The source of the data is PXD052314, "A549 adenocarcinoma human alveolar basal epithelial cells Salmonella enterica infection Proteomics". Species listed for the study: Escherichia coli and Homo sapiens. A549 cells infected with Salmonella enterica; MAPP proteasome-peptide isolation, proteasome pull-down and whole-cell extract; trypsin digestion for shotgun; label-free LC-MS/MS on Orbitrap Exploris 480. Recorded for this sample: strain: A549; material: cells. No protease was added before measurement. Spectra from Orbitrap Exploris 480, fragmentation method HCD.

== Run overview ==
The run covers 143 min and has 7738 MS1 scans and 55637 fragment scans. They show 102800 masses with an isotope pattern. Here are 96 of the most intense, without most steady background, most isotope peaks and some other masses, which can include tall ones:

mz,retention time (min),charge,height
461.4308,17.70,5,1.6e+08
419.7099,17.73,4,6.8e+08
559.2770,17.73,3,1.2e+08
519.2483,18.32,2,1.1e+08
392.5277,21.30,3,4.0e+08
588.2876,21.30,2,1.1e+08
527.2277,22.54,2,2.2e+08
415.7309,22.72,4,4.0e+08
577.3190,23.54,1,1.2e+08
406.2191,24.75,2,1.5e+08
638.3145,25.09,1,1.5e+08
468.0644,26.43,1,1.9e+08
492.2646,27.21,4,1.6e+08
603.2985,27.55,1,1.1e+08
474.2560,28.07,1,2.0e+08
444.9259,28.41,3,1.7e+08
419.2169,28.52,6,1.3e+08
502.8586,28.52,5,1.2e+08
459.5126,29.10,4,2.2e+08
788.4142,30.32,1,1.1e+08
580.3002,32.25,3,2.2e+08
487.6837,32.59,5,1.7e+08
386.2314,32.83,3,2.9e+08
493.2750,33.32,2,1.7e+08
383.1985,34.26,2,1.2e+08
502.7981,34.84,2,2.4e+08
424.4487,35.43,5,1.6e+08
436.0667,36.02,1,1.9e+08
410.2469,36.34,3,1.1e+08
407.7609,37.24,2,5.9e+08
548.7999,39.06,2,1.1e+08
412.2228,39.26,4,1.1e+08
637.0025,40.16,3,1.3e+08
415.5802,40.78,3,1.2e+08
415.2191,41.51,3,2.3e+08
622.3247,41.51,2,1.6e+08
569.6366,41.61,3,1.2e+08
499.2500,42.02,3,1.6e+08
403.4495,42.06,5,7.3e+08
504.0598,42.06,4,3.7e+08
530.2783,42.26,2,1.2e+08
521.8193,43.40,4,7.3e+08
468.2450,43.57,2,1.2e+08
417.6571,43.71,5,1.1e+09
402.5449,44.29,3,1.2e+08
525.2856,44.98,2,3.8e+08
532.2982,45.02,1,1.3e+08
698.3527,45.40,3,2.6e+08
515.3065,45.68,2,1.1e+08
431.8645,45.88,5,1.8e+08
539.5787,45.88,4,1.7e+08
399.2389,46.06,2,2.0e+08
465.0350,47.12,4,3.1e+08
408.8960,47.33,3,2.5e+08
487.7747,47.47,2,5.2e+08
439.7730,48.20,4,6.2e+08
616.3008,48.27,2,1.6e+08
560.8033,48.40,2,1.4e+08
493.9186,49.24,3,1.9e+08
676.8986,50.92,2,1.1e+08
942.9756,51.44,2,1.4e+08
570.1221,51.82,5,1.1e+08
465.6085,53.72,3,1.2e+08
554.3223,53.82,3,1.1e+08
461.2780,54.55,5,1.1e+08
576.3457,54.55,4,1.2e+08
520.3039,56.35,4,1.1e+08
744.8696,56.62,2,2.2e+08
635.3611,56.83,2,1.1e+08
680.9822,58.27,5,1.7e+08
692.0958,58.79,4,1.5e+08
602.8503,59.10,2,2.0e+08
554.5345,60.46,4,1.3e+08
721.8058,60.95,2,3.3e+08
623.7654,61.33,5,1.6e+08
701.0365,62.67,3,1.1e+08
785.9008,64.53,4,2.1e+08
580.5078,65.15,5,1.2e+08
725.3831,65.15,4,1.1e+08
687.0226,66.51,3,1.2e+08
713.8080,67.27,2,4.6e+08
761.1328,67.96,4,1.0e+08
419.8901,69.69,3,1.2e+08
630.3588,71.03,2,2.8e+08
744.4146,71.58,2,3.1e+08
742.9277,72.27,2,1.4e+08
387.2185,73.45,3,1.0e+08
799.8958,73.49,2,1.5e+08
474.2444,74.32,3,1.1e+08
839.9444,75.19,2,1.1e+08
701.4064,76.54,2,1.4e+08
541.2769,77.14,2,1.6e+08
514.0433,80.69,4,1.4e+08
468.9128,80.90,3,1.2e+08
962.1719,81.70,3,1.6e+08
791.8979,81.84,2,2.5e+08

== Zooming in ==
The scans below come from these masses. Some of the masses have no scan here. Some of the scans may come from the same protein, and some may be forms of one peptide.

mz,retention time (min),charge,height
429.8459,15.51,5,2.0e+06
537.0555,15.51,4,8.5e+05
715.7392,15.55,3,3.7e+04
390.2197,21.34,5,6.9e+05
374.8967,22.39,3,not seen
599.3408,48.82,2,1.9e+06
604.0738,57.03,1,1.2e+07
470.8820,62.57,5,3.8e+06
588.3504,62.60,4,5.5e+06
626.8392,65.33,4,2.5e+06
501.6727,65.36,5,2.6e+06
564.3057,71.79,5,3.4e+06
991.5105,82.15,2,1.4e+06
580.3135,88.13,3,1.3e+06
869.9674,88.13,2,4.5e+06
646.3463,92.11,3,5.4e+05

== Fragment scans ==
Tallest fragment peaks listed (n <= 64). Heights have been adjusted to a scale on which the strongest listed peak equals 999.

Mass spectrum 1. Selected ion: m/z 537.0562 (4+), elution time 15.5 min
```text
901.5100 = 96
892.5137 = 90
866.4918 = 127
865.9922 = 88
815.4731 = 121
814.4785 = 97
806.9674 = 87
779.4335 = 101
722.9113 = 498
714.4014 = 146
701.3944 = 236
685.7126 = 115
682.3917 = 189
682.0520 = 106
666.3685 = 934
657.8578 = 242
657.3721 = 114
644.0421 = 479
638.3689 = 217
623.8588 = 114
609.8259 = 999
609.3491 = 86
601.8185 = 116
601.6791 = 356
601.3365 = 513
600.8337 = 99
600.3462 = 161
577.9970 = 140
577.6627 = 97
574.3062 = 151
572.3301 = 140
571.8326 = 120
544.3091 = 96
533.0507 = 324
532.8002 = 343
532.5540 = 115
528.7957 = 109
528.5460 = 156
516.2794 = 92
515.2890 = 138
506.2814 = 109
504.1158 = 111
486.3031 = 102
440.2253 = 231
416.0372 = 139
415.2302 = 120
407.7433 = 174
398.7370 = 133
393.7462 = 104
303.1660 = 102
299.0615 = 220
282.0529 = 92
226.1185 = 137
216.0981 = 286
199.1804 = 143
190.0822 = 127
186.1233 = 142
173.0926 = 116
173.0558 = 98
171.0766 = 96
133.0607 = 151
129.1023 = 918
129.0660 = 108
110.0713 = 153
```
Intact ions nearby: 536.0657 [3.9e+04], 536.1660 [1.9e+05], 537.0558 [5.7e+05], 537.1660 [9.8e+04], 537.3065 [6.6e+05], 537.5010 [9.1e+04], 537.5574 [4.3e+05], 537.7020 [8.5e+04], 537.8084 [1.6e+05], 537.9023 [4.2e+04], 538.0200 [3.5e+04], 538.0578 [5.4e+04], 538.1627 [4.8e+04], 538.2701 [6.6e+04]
Top hit: TNKATGKLIAQGRHTKHLGN, confident, 99%
Peak labels:
| m/z | ion |
|---|---|
| 609.8259 | y11++ |
| 666.3685 | y12++ |
| 722.9113 | y13++ |
| 644.0421 | y18+++ |
| 532.8002 | parent-NH3++++ |
| 533.0507 | parent-NH3++++ iso1 |
| 216.0981 | b2+ |
| 657.8578 | y12-NH3++ |
| 701.3944 | b7+ |
| 440.2253 | y4+ |
| 682.3917 | y19+++ iso1 |
| 407.7433 | b8++ |
| 110.0713 | imm(H) |
| 574.3062 | y10++ |
| 133.0607 | y1+ |
| 714.4014 | y13-NH3++ |
| 186.1233 | GK internal |
| 577.9970 | y16+++ iso1 |
| 398.7370 | b8-H2O++ |
| 190.0822 | y2+ |
| 866.4918 | y16++ iso1 |
| 815.4731 | y15++ |
| 415.2302 | b4+ |
| 173.0926 | AT internal |
| 532.5540 | parent-H2O++++ |
| 682.0520 | y19+++ |
| 303.1660 | y3+ |
| 173.0558 | y2-NH3+ |
| 814.4785 | b8+ |
| 577.6627 | y16+++ |
| 901.5100 | y17++ |
| 516.2794 | b5+ |
| 892.5137 | y17-H2O++ |
| 865.9922 | y16++ |

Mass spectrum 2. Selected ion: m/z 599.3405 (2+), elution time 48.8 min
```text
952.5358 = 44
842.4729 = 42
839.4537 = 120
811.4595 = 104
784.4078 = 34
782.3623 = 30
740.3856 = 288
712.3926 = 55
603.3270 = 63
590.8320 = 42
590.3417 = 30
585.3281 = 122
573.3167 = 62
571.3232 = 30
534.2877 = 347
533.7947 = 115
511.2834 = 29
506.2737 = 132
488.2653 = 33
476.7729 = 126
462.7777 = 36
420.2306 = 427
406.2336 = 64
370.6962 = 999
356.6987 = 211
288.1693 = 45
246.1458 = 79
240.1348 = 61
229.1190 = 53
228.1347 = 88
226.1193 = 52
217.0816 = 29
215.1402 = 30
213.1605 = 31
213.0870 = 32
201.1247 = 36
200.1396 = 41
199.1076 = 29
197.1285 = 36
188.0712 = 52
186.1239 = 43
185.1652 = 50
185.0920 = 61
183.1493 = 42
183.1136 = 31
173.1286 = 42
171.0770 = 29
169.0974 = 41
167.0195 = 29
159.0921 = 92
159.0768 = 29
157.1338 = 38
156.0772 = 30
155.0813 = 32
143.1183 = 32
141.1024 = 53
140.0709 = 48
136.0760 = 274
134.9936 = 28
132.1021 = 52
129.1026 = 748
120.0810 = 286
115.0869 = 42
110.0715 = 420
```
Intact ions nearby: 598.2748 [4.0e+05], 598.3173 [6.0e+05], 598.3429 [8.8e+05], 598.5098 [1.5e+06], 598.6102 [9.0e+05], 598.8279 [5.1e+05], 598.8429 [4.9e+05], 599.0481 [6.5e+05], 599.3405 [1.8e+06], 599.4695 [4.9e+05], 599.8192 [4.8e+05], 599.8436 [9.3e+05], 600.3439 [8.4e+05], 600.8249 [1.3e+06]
Top hit: RVYSPHVLNL, confident, 99%
Peak labels:
| m/z | ion |
|---|---|
| 370.6962 | b6++ |
| 420.2306 | b7++ |
| 110.0715 | imm(H) |
| 740.3856 | b6+ |
| 136.0760 | imm(Y) |
| 506.2737 | b4+ |
| 476.7729 | b8++ |
| 839.4537 | b7+ |
| 533.7947 | b9++ |
| 811.4595 | a7+ |
| 228.1347 | y2-H2O+ |
| 246.1458 | y2+ |
| 603.3270 | b5+ |
| 185.0920 | SP internal |
| 712.3926 | a6+ |
| 229.1190 | y2-NH3+ |
| 132.1021 | y1+ |
| 185.1652 | VL-CO internal |
| 952.5358 | b8+ |
| 590.8320 | parent-NH3++ |
| 488.2653 | b4-H2O+ |
| 213.1605 | VL internal |
| 590.3417 | parent-H2O++ |

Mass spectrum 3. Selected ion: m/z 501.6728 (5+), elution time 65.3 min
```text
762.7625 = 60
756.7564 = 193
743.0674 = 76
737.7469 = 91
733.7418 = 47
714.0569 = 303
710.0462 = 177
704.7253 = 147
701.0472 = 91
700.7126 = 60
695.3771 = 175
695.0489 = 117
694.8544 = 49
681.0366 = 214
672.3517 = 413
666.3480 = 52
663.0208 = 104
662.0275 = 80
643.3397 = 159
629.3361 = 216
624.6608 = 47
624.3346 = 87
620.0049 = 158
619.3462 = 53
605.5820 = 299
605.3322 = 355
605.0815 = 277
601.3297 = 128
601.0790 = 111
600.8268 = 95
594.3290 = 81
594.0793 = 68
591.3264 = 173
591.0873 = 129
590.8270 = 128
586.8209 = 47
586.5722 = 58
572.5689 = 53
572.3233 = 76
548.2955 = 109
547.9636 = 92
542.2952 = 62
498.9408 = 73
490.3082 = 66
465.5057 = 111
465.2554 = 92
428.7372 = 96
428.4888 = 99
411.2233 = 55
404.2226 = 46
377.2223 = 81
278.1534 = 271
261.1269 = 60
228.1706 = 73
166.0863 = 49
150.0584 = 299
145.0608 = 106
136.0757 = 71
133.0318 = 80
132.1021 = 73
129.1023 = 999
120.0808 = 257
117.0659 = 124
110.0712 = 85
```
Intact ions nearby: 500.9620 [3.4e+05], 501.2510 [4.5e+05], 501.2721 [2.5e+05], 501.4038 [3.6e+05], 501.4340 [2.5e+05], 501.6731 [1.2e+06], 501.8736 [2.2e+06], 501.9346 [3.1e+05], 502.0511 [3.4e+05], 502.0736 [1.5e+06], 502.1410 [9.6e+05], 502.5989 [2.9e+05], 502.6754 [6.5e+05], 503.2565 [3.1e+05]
Top hit: SGGARINRIFHERFPFELVKM, confident, 99%
Peak labels:
| m/z | ion |
|---|---|
| 672.3517 | b17+++ |
| 605.3322 | b11++ |
| 150.0584 | y1+ |
| 278.1534 | y2+ |
| 120.0808 | imm(F) |
| 629.3361 | b16+++ |
| 710.0462 | b18+++ |
| 117.0659 | a2+ |
| 548.2955 | RFPF internal |
| 145.0608 | b2+ |
| 547.9636 | b14+++ |
| 110.0712 | imm(H) |
| 377.2223 | y3+ |
| 743.0674 | b19+++ |
| 498.9408 | b13+++ |
| 490.3082 | y4+ |
| 261.1269 | y2-NH3+ |
| 619.3462 | y5+ |

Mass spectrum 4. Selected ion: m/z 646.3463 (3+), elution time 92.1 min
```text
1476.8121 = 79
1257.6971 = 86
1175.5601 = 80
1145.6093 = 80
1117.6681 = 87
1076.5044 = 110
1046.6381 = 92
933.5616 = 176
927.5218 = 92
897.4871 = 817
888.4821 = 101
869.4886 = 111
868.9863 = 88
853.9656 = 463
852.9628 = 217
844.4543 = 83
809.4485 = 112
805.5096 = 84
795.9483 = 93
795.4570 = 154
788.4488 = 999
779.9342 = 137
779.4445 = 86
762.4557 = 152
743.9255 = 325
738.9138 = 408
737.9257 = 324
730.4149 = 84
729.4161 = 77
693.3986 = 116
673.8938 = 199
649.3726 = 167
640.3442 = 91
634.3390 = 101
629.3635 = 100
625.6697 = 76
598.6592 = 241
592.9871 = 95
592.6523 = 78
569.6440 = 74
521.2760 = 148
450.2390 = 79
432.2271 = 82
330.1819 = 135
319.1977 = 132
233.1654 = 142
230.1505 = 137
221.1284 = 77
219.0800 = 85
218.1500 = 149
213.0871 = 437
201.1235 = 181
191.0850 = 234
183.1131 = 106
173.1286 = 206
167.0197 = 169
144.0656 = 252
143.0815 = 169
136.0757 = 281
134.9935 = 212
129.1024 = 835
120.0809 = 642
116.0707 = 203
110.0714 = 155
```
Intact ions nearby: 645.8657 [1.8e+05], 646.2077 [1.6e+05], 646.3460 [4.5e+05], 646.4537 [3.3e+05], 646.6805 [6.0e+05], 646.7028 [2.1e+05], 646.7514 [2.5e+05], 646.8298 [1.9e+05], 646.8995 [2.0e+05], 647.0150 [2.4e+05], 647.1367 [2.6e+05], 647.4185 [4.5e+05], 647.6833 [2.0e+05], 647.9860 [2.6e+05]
Top hit: [Acetyl]-TSMTQSLREVIKAMTKA, confident, 99%
Peak labels:
| m/z | ion |
|---|---|
| 788.4488 | y14++ |
| 897.4871 | y16++ |
| 853.9656 | y15++ |
| 213.0871 | b2-H2O+ |
| 737.9257 | y13++ |
| 144.0656 | b1+ |
| 598.6592 | y16+++ |
| 191.0850 | SM-CO internal |
| 116.0707 | a1+ |
| 673.8938 | y12++ |
| 201.1235 | y2-NH3+ |
| 649.3726 | y6+ |
| 762.4557 | y7+ |
| 218.1500 | y2+ |
| 521.2760 | y5+ |
| 230.1505 | TK internal |
| 779.9342 | y14-NH3++ |
| 319.1977 | y3+ |
| 1076.5044 | b9+ |
| 888.4821 | y16-H2O++ |
| 640.3442 | parent-H2O+++ |
| 779.4445 | y14-H2O++ |
| 219.0800 | SM internal |
| 432.2271 | y4-H2O+ |
| 450.2390 | y4+ |
| 729.4161 | y13-NH3++ |

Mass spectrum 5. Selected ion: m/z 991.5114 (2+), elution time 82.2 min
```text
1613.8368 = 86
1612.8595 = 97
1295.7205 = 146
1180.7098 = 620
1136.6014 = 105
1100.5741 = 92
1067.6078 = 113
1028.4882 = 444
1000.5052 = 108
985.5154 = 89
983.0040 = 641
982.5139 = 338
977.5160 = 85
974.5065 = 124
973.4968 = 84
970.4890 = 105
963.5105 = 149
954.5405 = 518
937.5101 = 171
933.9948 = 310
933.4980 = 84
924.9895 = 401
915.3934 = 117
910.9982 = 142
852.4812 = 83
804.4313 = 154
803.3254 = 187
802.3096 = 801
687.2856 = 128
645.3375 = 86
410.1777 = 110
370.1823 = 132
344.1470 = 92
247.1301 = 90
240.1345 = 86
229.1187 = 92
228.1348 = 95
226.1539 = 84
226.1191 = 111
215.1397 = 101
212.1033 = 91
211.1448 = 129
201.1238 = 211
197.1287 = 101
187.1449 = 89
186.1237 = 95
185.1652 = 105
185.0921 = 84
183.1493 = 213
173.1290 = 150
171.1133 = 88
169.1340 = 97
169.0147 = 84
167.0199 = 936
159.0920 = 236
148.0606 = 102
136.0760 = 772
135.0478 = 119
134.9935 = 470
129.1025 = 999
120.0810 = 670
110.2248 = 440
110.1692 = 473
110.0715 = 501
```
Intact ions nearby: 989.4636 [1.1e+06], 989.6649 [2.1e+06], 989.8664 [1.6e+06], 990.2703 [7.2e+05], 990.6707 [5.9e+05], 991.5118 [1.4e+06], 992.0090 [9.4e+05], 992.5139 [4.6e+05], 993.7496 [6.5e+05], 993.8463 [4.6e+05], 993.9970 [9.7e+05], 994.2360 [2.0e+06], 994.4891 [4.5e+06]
Top hit: [Acetyl]-GNRGMEDLIPLVNRLQD, confident, 99%
Peak labels:
| m/z | ion |
|---|---|
| 802.3096 | b7+ |
| 983.0040 | parent-NH3++ |
| 1180.7098 | y10+ |
| 954.5405 | y8+ |
| 1028.4882 | b9+ |
| 924.9895 | b16++ |
| 982.5139 | parent-H2O++ |
| 937.5101 | y8-NH3+ |
| 804.4313 | b14++ |
| 1295.7205 | y11+ |
| 370.1823 | b3+ |
| 687.2856 | b6+ |
| 915.3934 | b8+ |
| 1067.6078 | y9+ |
| 410.1777 | b4-NH3+ |
| 1612.8595 | y14+ |
| 645.3375 | y5+ |
| 933.4980 | y16-NH3++ |

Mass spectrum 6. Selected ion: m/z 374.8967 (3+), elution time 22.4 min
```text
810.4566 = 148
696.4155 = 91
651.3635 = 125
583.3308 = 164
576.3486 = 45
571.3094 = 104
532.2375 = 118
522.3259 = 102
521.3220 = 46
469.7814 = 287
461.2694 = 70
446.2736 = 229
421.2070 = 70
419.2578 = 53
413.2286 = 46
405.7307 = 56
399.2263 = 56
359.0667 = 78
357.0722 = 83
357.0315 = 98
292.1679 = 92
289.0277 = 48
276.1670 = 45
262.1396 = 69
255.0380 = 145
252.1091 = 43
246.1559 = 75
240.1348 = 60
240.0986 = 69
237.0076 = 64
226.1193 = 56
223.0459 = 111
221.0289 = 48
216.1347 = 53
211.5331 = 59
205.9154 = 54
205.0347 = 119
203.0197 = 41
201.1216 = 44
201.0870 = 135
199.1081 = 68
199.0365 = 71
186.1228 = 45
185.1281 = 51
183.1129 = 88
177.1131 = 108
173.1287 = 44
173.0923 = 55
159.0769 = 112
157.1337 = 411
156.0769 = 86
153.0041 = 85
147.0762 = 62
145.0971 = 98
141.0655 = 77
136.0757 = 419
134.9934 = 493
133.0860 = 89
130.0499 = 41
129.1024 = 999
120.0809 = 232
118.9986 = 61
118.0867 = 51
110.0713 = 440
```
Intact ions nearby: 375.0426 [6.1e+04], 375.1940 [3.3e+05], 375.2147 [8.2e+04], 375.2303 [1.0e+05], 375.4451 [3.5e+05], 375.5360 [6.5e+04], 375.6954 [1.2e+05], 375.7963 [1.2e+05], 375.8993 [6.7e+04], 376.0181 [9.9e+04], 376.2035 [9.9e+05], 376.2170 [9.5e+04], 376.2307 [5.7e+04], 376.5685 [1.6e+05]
Top hit: AIKNIHGIRT, confident, 98%
Peak labels:
| m/z | ion |
|---|---|
| 110.0713 | imm(H) |
| 157.1337 | a2+ |
| 469.7814 | y8++ |
| 446.2736 | y4+ |
| 583.3308 | y5+ |
| 810.4566 | y7+ |
| 292.1679 | y5++ |
| 696.4155 | y6+ |
| 461.2694 | y8-NH3++ |
| 405.7307 | y7++ |
| 185.1281 | b2+ |
| 276.1670 | y2+ |
| 186.1228 | y3-H2O++ |

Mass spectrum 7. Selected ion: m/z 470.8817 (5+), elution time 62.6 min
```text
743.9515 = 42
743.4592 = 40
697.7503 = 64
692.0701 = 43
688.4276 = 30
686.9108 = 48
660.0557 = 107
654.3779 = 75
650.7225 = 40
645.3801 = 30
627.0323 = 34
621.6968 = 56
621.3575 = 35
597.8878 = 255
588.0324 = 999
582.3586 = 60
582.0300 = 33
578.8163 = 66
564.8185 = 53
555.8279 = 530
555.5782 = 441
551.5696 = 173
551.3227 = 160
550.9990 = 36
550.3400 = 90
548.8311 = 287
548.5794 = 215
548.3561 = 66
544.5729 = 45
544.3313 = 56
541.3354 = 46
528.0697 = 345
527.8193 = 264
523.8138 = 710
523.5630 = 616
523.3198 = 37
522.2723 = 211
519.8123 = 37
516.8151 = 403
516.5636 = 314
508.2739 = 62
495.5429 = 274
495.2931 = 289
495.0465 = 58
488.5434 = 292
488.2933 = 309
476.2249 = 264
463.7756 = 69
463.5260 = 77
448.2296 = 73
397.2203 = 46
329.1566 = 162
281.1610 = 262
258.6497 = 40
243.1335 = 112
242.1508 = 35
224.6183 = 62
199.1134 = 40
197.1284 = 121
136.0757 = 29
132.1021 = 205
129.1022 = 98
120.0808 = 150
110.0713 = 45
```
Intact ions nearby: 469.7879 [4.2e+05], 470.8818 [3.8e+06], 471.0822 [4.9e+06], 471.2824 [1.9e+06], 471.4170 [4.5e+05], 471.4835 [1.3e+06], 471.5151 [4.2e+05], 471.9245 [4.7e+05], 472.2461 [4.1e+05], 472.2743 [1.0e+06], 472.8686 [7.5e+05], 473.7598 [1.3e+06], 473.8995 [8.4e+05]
Top hit: GRDFLPRGSGIVTRRPLVLQL, confident, 99%
Peak labels:
| m/z | ion |
|---|---|
| 588.0324 | y16+++ |
| 476.2249 | b4+ |
| 597.8878 | y10++ |
| 522.2723 | b10++ |
| 132.1021 | y1+ |
| 329.1566 | b3+ |
| 120.0808 | imm(F) |
| 243.1335 | y2-NH3+ |
| 660.0557 | b18+++ |
| 448.2296 | a4+ |
| 548.3561 | y9++ |
| 578.8163 | b11++ |
| 697.7503 | b19+++ |
| 242.1508 | y2-H2O+ |
| 627.0323 | b17+++ |

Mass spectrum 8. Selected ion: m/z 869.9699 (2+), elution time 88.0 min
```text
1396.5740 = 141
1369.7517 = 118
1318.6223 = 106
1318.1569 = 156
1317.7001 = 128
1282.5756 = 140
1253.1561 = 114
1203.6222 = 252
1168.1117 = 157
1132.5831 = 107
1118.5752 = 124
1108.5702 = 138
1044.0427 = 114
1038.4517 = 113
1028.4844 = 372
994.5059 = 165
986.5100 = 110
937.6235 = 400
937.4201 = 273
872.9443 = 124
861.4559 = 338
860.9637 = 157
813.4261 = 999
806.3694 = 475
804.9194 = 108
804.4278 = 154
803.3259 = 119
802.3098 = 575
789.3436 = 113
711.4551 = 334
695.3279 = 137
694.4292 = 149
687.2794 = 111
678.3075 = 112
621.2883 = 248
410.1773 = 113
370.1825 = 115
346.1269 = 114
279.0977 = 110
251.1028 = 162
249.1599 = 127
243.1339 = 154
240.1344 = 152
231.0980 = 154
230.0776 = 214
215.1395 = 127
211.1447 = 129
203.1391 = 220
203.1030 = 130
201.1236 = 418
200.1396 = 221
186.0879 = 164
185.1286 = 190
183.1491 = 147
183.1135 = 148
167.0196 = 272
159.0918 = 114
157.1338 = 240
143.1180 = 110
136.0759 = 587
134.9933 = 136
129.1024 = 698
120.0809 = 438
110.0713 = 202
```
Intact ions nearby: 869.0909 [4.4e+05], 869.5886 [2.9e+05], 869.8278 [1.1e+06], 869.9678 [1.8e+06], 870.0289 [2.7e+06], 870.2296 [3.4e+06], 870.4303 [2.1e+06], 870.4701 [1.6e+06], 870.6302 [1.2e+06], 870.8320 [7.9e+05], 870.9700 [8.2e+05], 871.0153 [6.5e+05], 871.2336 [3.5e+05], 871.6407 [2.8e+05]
Relative to scan 5, this peptide measures about 243.08 Da lighter. Shared peaks include scan 5's b3+, b6+, b7+, b9+ and b14++. Shifted by that mass: that scan's y8+ to 711.4551 (y6+ here), y10+ to 937.6235 (y8+ here), y14+ to 1369.7517 (y12+ here).
Top hit: [Acetyl]-GNRGMEDLIPLVNRL, probable, 90%
Peak labels:
| m/z | ion |
|---|---|
| 802.3098 | b7+ |
| 937.6235 | y8+ |
| 1028.4844 | b9+ |
| 861.4559 | parent-NH3++ |
| 711.4551 | y6+ |
| 186.0879 | a2+ |
| 860.9637 | parent-H2O++ |
| 804.4278 | b14++ |
| 694.4292 | y6-NH3+ |
| 1369.7517 | y12+ |
| 370.1825 | b3+ |
| 410.1773 | b4-NH3+ |
| 687.2794 | b6+ |

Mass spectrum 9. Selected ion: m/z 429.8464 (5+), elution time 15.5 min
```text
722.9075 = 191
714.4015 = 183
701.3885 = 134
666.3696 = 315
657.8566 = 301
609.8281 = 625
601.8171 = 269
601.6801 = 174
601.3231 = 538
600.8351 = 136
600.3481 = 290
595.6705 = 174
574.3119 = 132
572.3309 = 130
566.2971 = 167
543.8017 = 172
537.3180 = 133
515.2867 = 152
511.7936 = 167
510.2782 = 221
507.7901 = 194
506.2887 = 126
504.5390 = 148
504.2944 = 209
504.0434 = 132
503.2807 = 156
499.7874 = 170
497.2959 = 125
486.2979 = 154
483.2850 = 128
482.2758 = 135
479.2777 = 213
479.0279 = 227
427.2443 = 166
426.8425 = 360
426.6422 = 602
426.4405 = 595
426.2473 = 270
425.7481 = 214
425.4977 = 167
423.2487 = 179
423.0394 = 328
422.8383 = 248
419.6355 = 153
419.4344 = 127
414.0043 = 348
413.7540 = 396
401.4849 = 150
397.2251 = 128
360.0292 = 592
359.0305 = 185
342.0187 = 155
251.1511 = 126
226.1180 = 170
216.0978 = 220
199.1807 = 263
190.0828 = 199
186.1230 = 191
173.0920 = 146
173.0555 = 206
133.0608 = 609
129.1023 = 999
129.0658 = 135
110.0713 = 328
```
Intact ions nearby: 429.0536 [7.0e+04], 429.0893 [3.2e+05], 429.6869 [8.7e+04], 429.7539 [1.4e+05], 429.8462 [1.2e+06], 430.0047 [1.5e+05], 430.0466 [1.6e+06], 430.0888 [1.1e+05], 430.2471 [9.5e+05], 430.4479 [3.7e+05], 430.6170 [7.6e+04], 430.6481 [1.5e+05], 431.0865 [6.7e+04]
The same neutral mass as scan 1, in a different charge state and at about the same time. Recurring here: that scan's b2+, b7+, y1+, y2+, y10++, y11++, y12++ and y13++.
Top hit: TNKATGKLIAQGRHTKHLGN, probable, 90%
Peak labels:
| m/z | ion |
|---|---|
| 609.8281 | y11++ |
| 133.0608 | y1+ |
| 426.6422 | parent-NH3^5 iso1 |
| 426.4405 | parent-NH3^5 |
| 601.3231 | y11-NH3++ |
| 426.8425 | parent-NH3^5 iso2 |
| 110.0713 | imm(H) |
| 666.3696 | y12++ |
| 657.8566 | y12-NH3++ |
| 426.2473 | parent-H2O^5 |
| 510.2782 | y9++ |
| 216.0978 | b2+ |
| 173.0555 | y2-NH3+ |
| 190.0828 | y2+ |
| 722.9075 | y13++ |
| 714.4015 | y13-NH3++ |
| 482.2758 | y13+++ |
| 701.3885 | b7+ |
| 574.3119 | y10++ |
| 397.2251 | b4-H2O+ |

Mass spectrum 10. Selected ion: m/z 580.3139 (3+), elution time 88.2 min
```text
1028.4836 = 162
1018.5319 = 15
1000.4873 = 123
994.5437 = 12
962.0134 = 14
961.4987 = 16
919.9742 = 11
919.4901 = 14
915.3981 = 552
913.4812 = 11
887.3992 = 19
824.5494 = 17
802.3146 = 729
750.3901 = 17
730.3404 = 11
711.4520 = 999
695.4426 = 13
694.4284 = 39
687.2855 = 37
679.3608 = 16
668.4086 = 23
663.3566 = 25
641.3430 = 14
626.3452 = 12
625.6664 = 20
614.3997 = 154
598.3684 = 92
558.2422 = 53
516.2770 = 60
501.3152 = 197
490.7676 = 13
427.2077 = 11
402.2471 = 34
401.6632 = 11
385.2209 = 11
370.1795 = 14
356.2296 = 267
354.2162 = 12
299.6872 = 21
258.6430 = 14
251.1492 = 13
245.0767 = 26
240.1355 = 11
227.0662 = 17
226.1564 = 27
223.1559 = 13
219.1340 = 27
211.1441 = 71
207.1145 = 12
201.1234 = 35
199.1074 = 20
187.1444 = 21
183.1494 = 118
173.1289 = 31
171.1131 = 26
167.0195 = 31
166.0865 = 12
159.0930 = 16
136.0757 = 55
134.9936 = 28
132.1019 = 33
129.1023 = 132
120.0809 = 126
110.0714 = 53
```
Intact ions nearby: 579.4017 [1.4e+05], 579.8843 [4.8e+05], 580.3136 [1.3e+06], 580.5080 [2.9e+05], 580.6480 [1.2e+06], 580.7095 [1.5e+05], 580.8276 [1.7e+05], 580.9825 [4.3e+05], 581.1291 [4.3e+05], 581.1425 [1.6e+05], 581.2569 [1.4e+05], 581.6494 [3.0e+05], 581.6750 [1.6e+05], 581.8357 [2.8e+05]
Same neutral mass as scan 8, in a different charge state and at about the same time. Recurring here: scan 8's b3+, b6+, b7+, b9+ and y6+.
Top hit: [Acetyl]-GNRGMEDLIPLVNRL, confident, 99%
Peak labels:
| m/z | ion |
|---|---|
| 711.4520 | y6+ |
| 802.3146 | b7+ |
| 915.3981 | b8+ |
| 356.2296 | y6++ |
| 501.3152 | y4+ |
| 1028.4836 | b9+ |
| 614.3997 | y5+ |
| 1000.4873 | a9+ |
| 183.1494 | IP-CO internal |
| 211.1441 | IP internal |
| 558.2422 | b5+ |
| 694.4284 | y6-NH3+ |
| 687.2855 | b6+ |
| 402.2471 | y3+ |
| 132.1019 | y1+ |
| 245.0767 | ED internal |
| 887.3992 | a8+ |
| 227.0662 | ED-H2O internal |
| 370.1795 | b3+ |
| 427.2077 | b4+ |
| 401.6632 | b7++ |
| 385.2209 | y3-NH3+ |

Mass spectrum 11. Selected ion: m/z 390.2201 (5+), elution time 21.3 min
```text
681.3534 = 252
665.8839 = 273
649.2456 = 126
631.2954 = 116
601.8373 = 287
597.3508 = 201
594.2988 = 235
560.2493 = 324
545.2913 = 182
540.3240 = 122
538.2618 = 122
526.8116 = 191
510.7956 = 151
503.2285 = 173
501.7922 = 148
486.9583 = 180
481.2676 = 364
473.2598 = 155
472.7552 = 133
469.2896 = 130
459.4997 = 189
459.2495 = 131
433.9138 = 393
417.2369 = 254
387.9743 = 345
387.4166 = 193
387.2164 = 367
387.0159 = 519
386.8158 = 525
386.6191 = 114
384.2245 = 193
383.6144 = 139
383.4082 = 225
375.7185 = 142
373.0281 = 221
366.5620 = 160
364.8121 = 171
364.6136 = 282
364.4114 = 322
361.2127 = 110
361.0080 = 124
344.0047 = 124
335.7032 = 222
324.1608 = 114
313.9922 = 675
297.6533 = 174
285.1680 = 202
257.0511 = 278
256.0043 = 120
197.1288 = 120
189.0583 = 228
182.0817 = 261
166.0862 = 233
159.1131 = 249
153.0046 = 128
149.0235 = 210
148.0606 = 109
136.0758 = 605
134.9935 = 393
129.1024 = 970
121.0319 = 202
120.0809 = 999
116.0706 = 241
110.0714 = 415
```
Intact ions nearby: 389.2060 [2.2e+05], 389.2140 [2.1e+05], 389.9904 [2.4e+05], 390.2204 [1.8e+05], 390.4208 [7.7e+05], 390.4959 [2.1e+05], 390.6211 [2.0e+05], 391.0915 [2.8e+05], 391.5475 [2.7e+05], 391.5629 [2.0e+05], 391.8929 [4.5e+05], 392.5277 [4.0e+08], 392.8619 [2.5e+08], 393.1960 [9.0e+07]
Top hit: RQCTKKLQQYPRLRE, confident, 99%
Peak labels:
| m/z | ion |
|---|---|
| 136.0758 | imm(Y) |
| 386.8158 | parent-NH3^5 |
| 387.0159 | parent-NH3^5 iso1 |
| 387.2164 | parent-NH3^5 iso2 |
| 481.2676 | y7++ |
| 601.8373 | y9++ |
| 665.8839 | y10++ |
| 417.2369 | y6++ |
| 335.7032 | y5++ |
| 285.1680 | b2+ |
| 387.4166 | parent-NH3^5 iso3 |
| 545.2913 | y8++ |
| 486.9583 | y11+++ |
| 473.2598 | y7-NH3++ iso1 |
| 472.7552 | y7-NH3++ |
| 386.6191 | parent-H2O^5 |
| 148.0606 | y1+ |

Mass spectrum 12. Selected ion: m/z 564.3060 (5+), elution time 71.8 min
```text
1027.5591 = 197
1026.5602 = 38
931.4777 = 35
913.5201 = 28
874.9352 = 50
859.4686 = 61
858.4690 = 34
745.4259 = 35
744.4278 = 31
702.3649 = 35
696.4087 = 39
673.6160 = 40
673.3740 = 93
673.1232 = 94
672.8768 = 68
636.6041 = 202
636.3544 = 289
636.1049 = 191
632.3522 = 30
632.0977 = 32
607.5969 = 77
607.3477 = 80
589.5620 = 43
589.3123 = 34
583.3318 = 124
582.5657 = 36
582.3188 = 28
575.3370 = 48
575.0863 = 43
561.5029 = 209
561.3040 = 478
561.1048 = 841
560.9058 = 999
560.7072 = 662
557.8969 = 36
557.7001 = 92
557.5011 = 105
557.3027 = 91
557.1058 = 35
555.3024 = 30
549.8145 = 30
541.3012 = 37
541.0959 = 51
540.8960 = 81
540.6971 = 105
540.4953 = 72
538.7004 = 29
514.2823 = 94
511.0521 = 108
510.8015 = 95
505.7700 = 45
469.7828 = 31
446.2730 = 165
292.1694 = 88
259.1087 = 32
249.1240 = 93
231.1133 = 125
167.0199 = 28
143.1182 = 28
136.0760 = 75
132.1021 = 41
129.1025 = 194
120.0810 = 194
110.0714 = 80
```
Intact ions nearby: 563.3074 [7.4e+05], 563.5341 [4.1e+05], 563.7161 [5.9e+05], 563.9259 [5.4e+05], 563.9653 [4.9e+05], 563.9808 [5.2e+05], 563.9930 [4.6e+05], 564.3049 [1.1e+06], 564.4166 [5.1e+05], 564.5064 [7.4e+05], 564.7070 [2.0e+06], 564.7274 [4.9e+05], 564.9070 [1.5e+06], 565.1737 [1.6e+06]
Against scan 6, the neutral mass is about 1694.83 Da heavier. Recurring here: that scan's y4+, y5+, y5++ and y8++.
Top hit: EFDEKELRREISYAIKNIHGIRT, possible, 60% or other, possible, 40%
Peak labels:
| m/z | ion |
|---|---|
| 560.9058 | parent-NH3^5 |
| 561.1048 | parent-NH3^5 iso1 |
| 560.7072 | parent-H2O^5 |
| 561.3040 | parent-NH3^5 iso2 |
| 561.5029 | parent-NH3^5 iso3 |
| 120.0810 | imm(F) |
| 446.2730 | y4+ |
| 583.3318 | y5+ |
| 249.1240 | a2+ |
| 292.1694 | y5++ |
| 110.0714 | imm(H) |
| 136.0760 | imm(Y) |
| 874.9352 | b14-H2O++ |
| 931.4777 | b15-H2O++ |
| 259.1087 | b2-H2O+ |
| 469.7828 | y8++ |

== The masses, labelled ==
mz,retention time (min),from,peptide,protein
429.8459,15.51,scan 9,TNKATGKLIAQGRHTKHLGN,ACOT13
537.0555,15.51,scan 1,TNKATGKLIAQGRHTKHLGN,ACOT13
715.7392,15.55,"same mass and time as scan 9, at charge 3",TNKATGKLIAQGRHTKHLGN,ACOT13
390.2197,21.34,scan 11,RQCTKKLQQYPRLRE,DNM1
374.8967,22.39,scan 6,AIKNIHGIRT,DNM1 (or a close relative)
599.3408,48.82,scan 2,RVYSPHVLNL,DNM1 (or a close relative)
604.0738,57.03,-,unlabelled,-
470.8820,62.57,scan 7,GRDFLPRGSGIVTRRPLVLQL,DNM1 (or a close relative)
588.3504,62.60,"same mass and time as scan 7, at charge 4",GRDFLPRGSGIVTRRPLVLQL,DNM1 (or a close relative)
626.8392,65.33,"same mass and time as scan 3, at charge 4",SGGARINRIFHERFPFELVKM,DNM1 (or a close relative)
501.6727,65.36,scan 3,SGGARINRIFHERFPFELVKM,DNM1 (or a close relative)
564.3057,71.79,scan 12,EFDEKELRREISYAIKNIHGIRT (uncertain),"DNM1, if the peptide is right"
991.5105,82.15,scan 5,[Acetyl]-GNRGMEDLIPLVNRLQD,DNM1
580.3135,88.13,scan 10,[Acetyl]-GNRGMEDLIPLVNRL,DNM1
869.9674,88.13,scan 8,[Acetyl]-GNRGMEDLIPLVNRL,DNM1
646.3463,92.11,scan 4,[Acetyl]-TSMTQSLREVIKAMTKA,ACOT13

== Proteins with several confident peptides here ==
- Scans 1, 4 and 9: 2 peptides of Acyl-coenzyme A thioesterase 13 (ACOT13, Q9NPJ3). These scans cover residues 2-18 and 121-140 of its 140 residues.
- Scans 2, 3, 5, 6, 7, 8, 10 and 11: 7 peptides of Dynamin-1 (DNM1, Q05193). These scans cover residues 2-18, 53-73, 123-132, 357-377, 391-400 and 440-454 of its 864 residues. 4 of the peptides could also come from a close relative. Scan 12 may belong here too.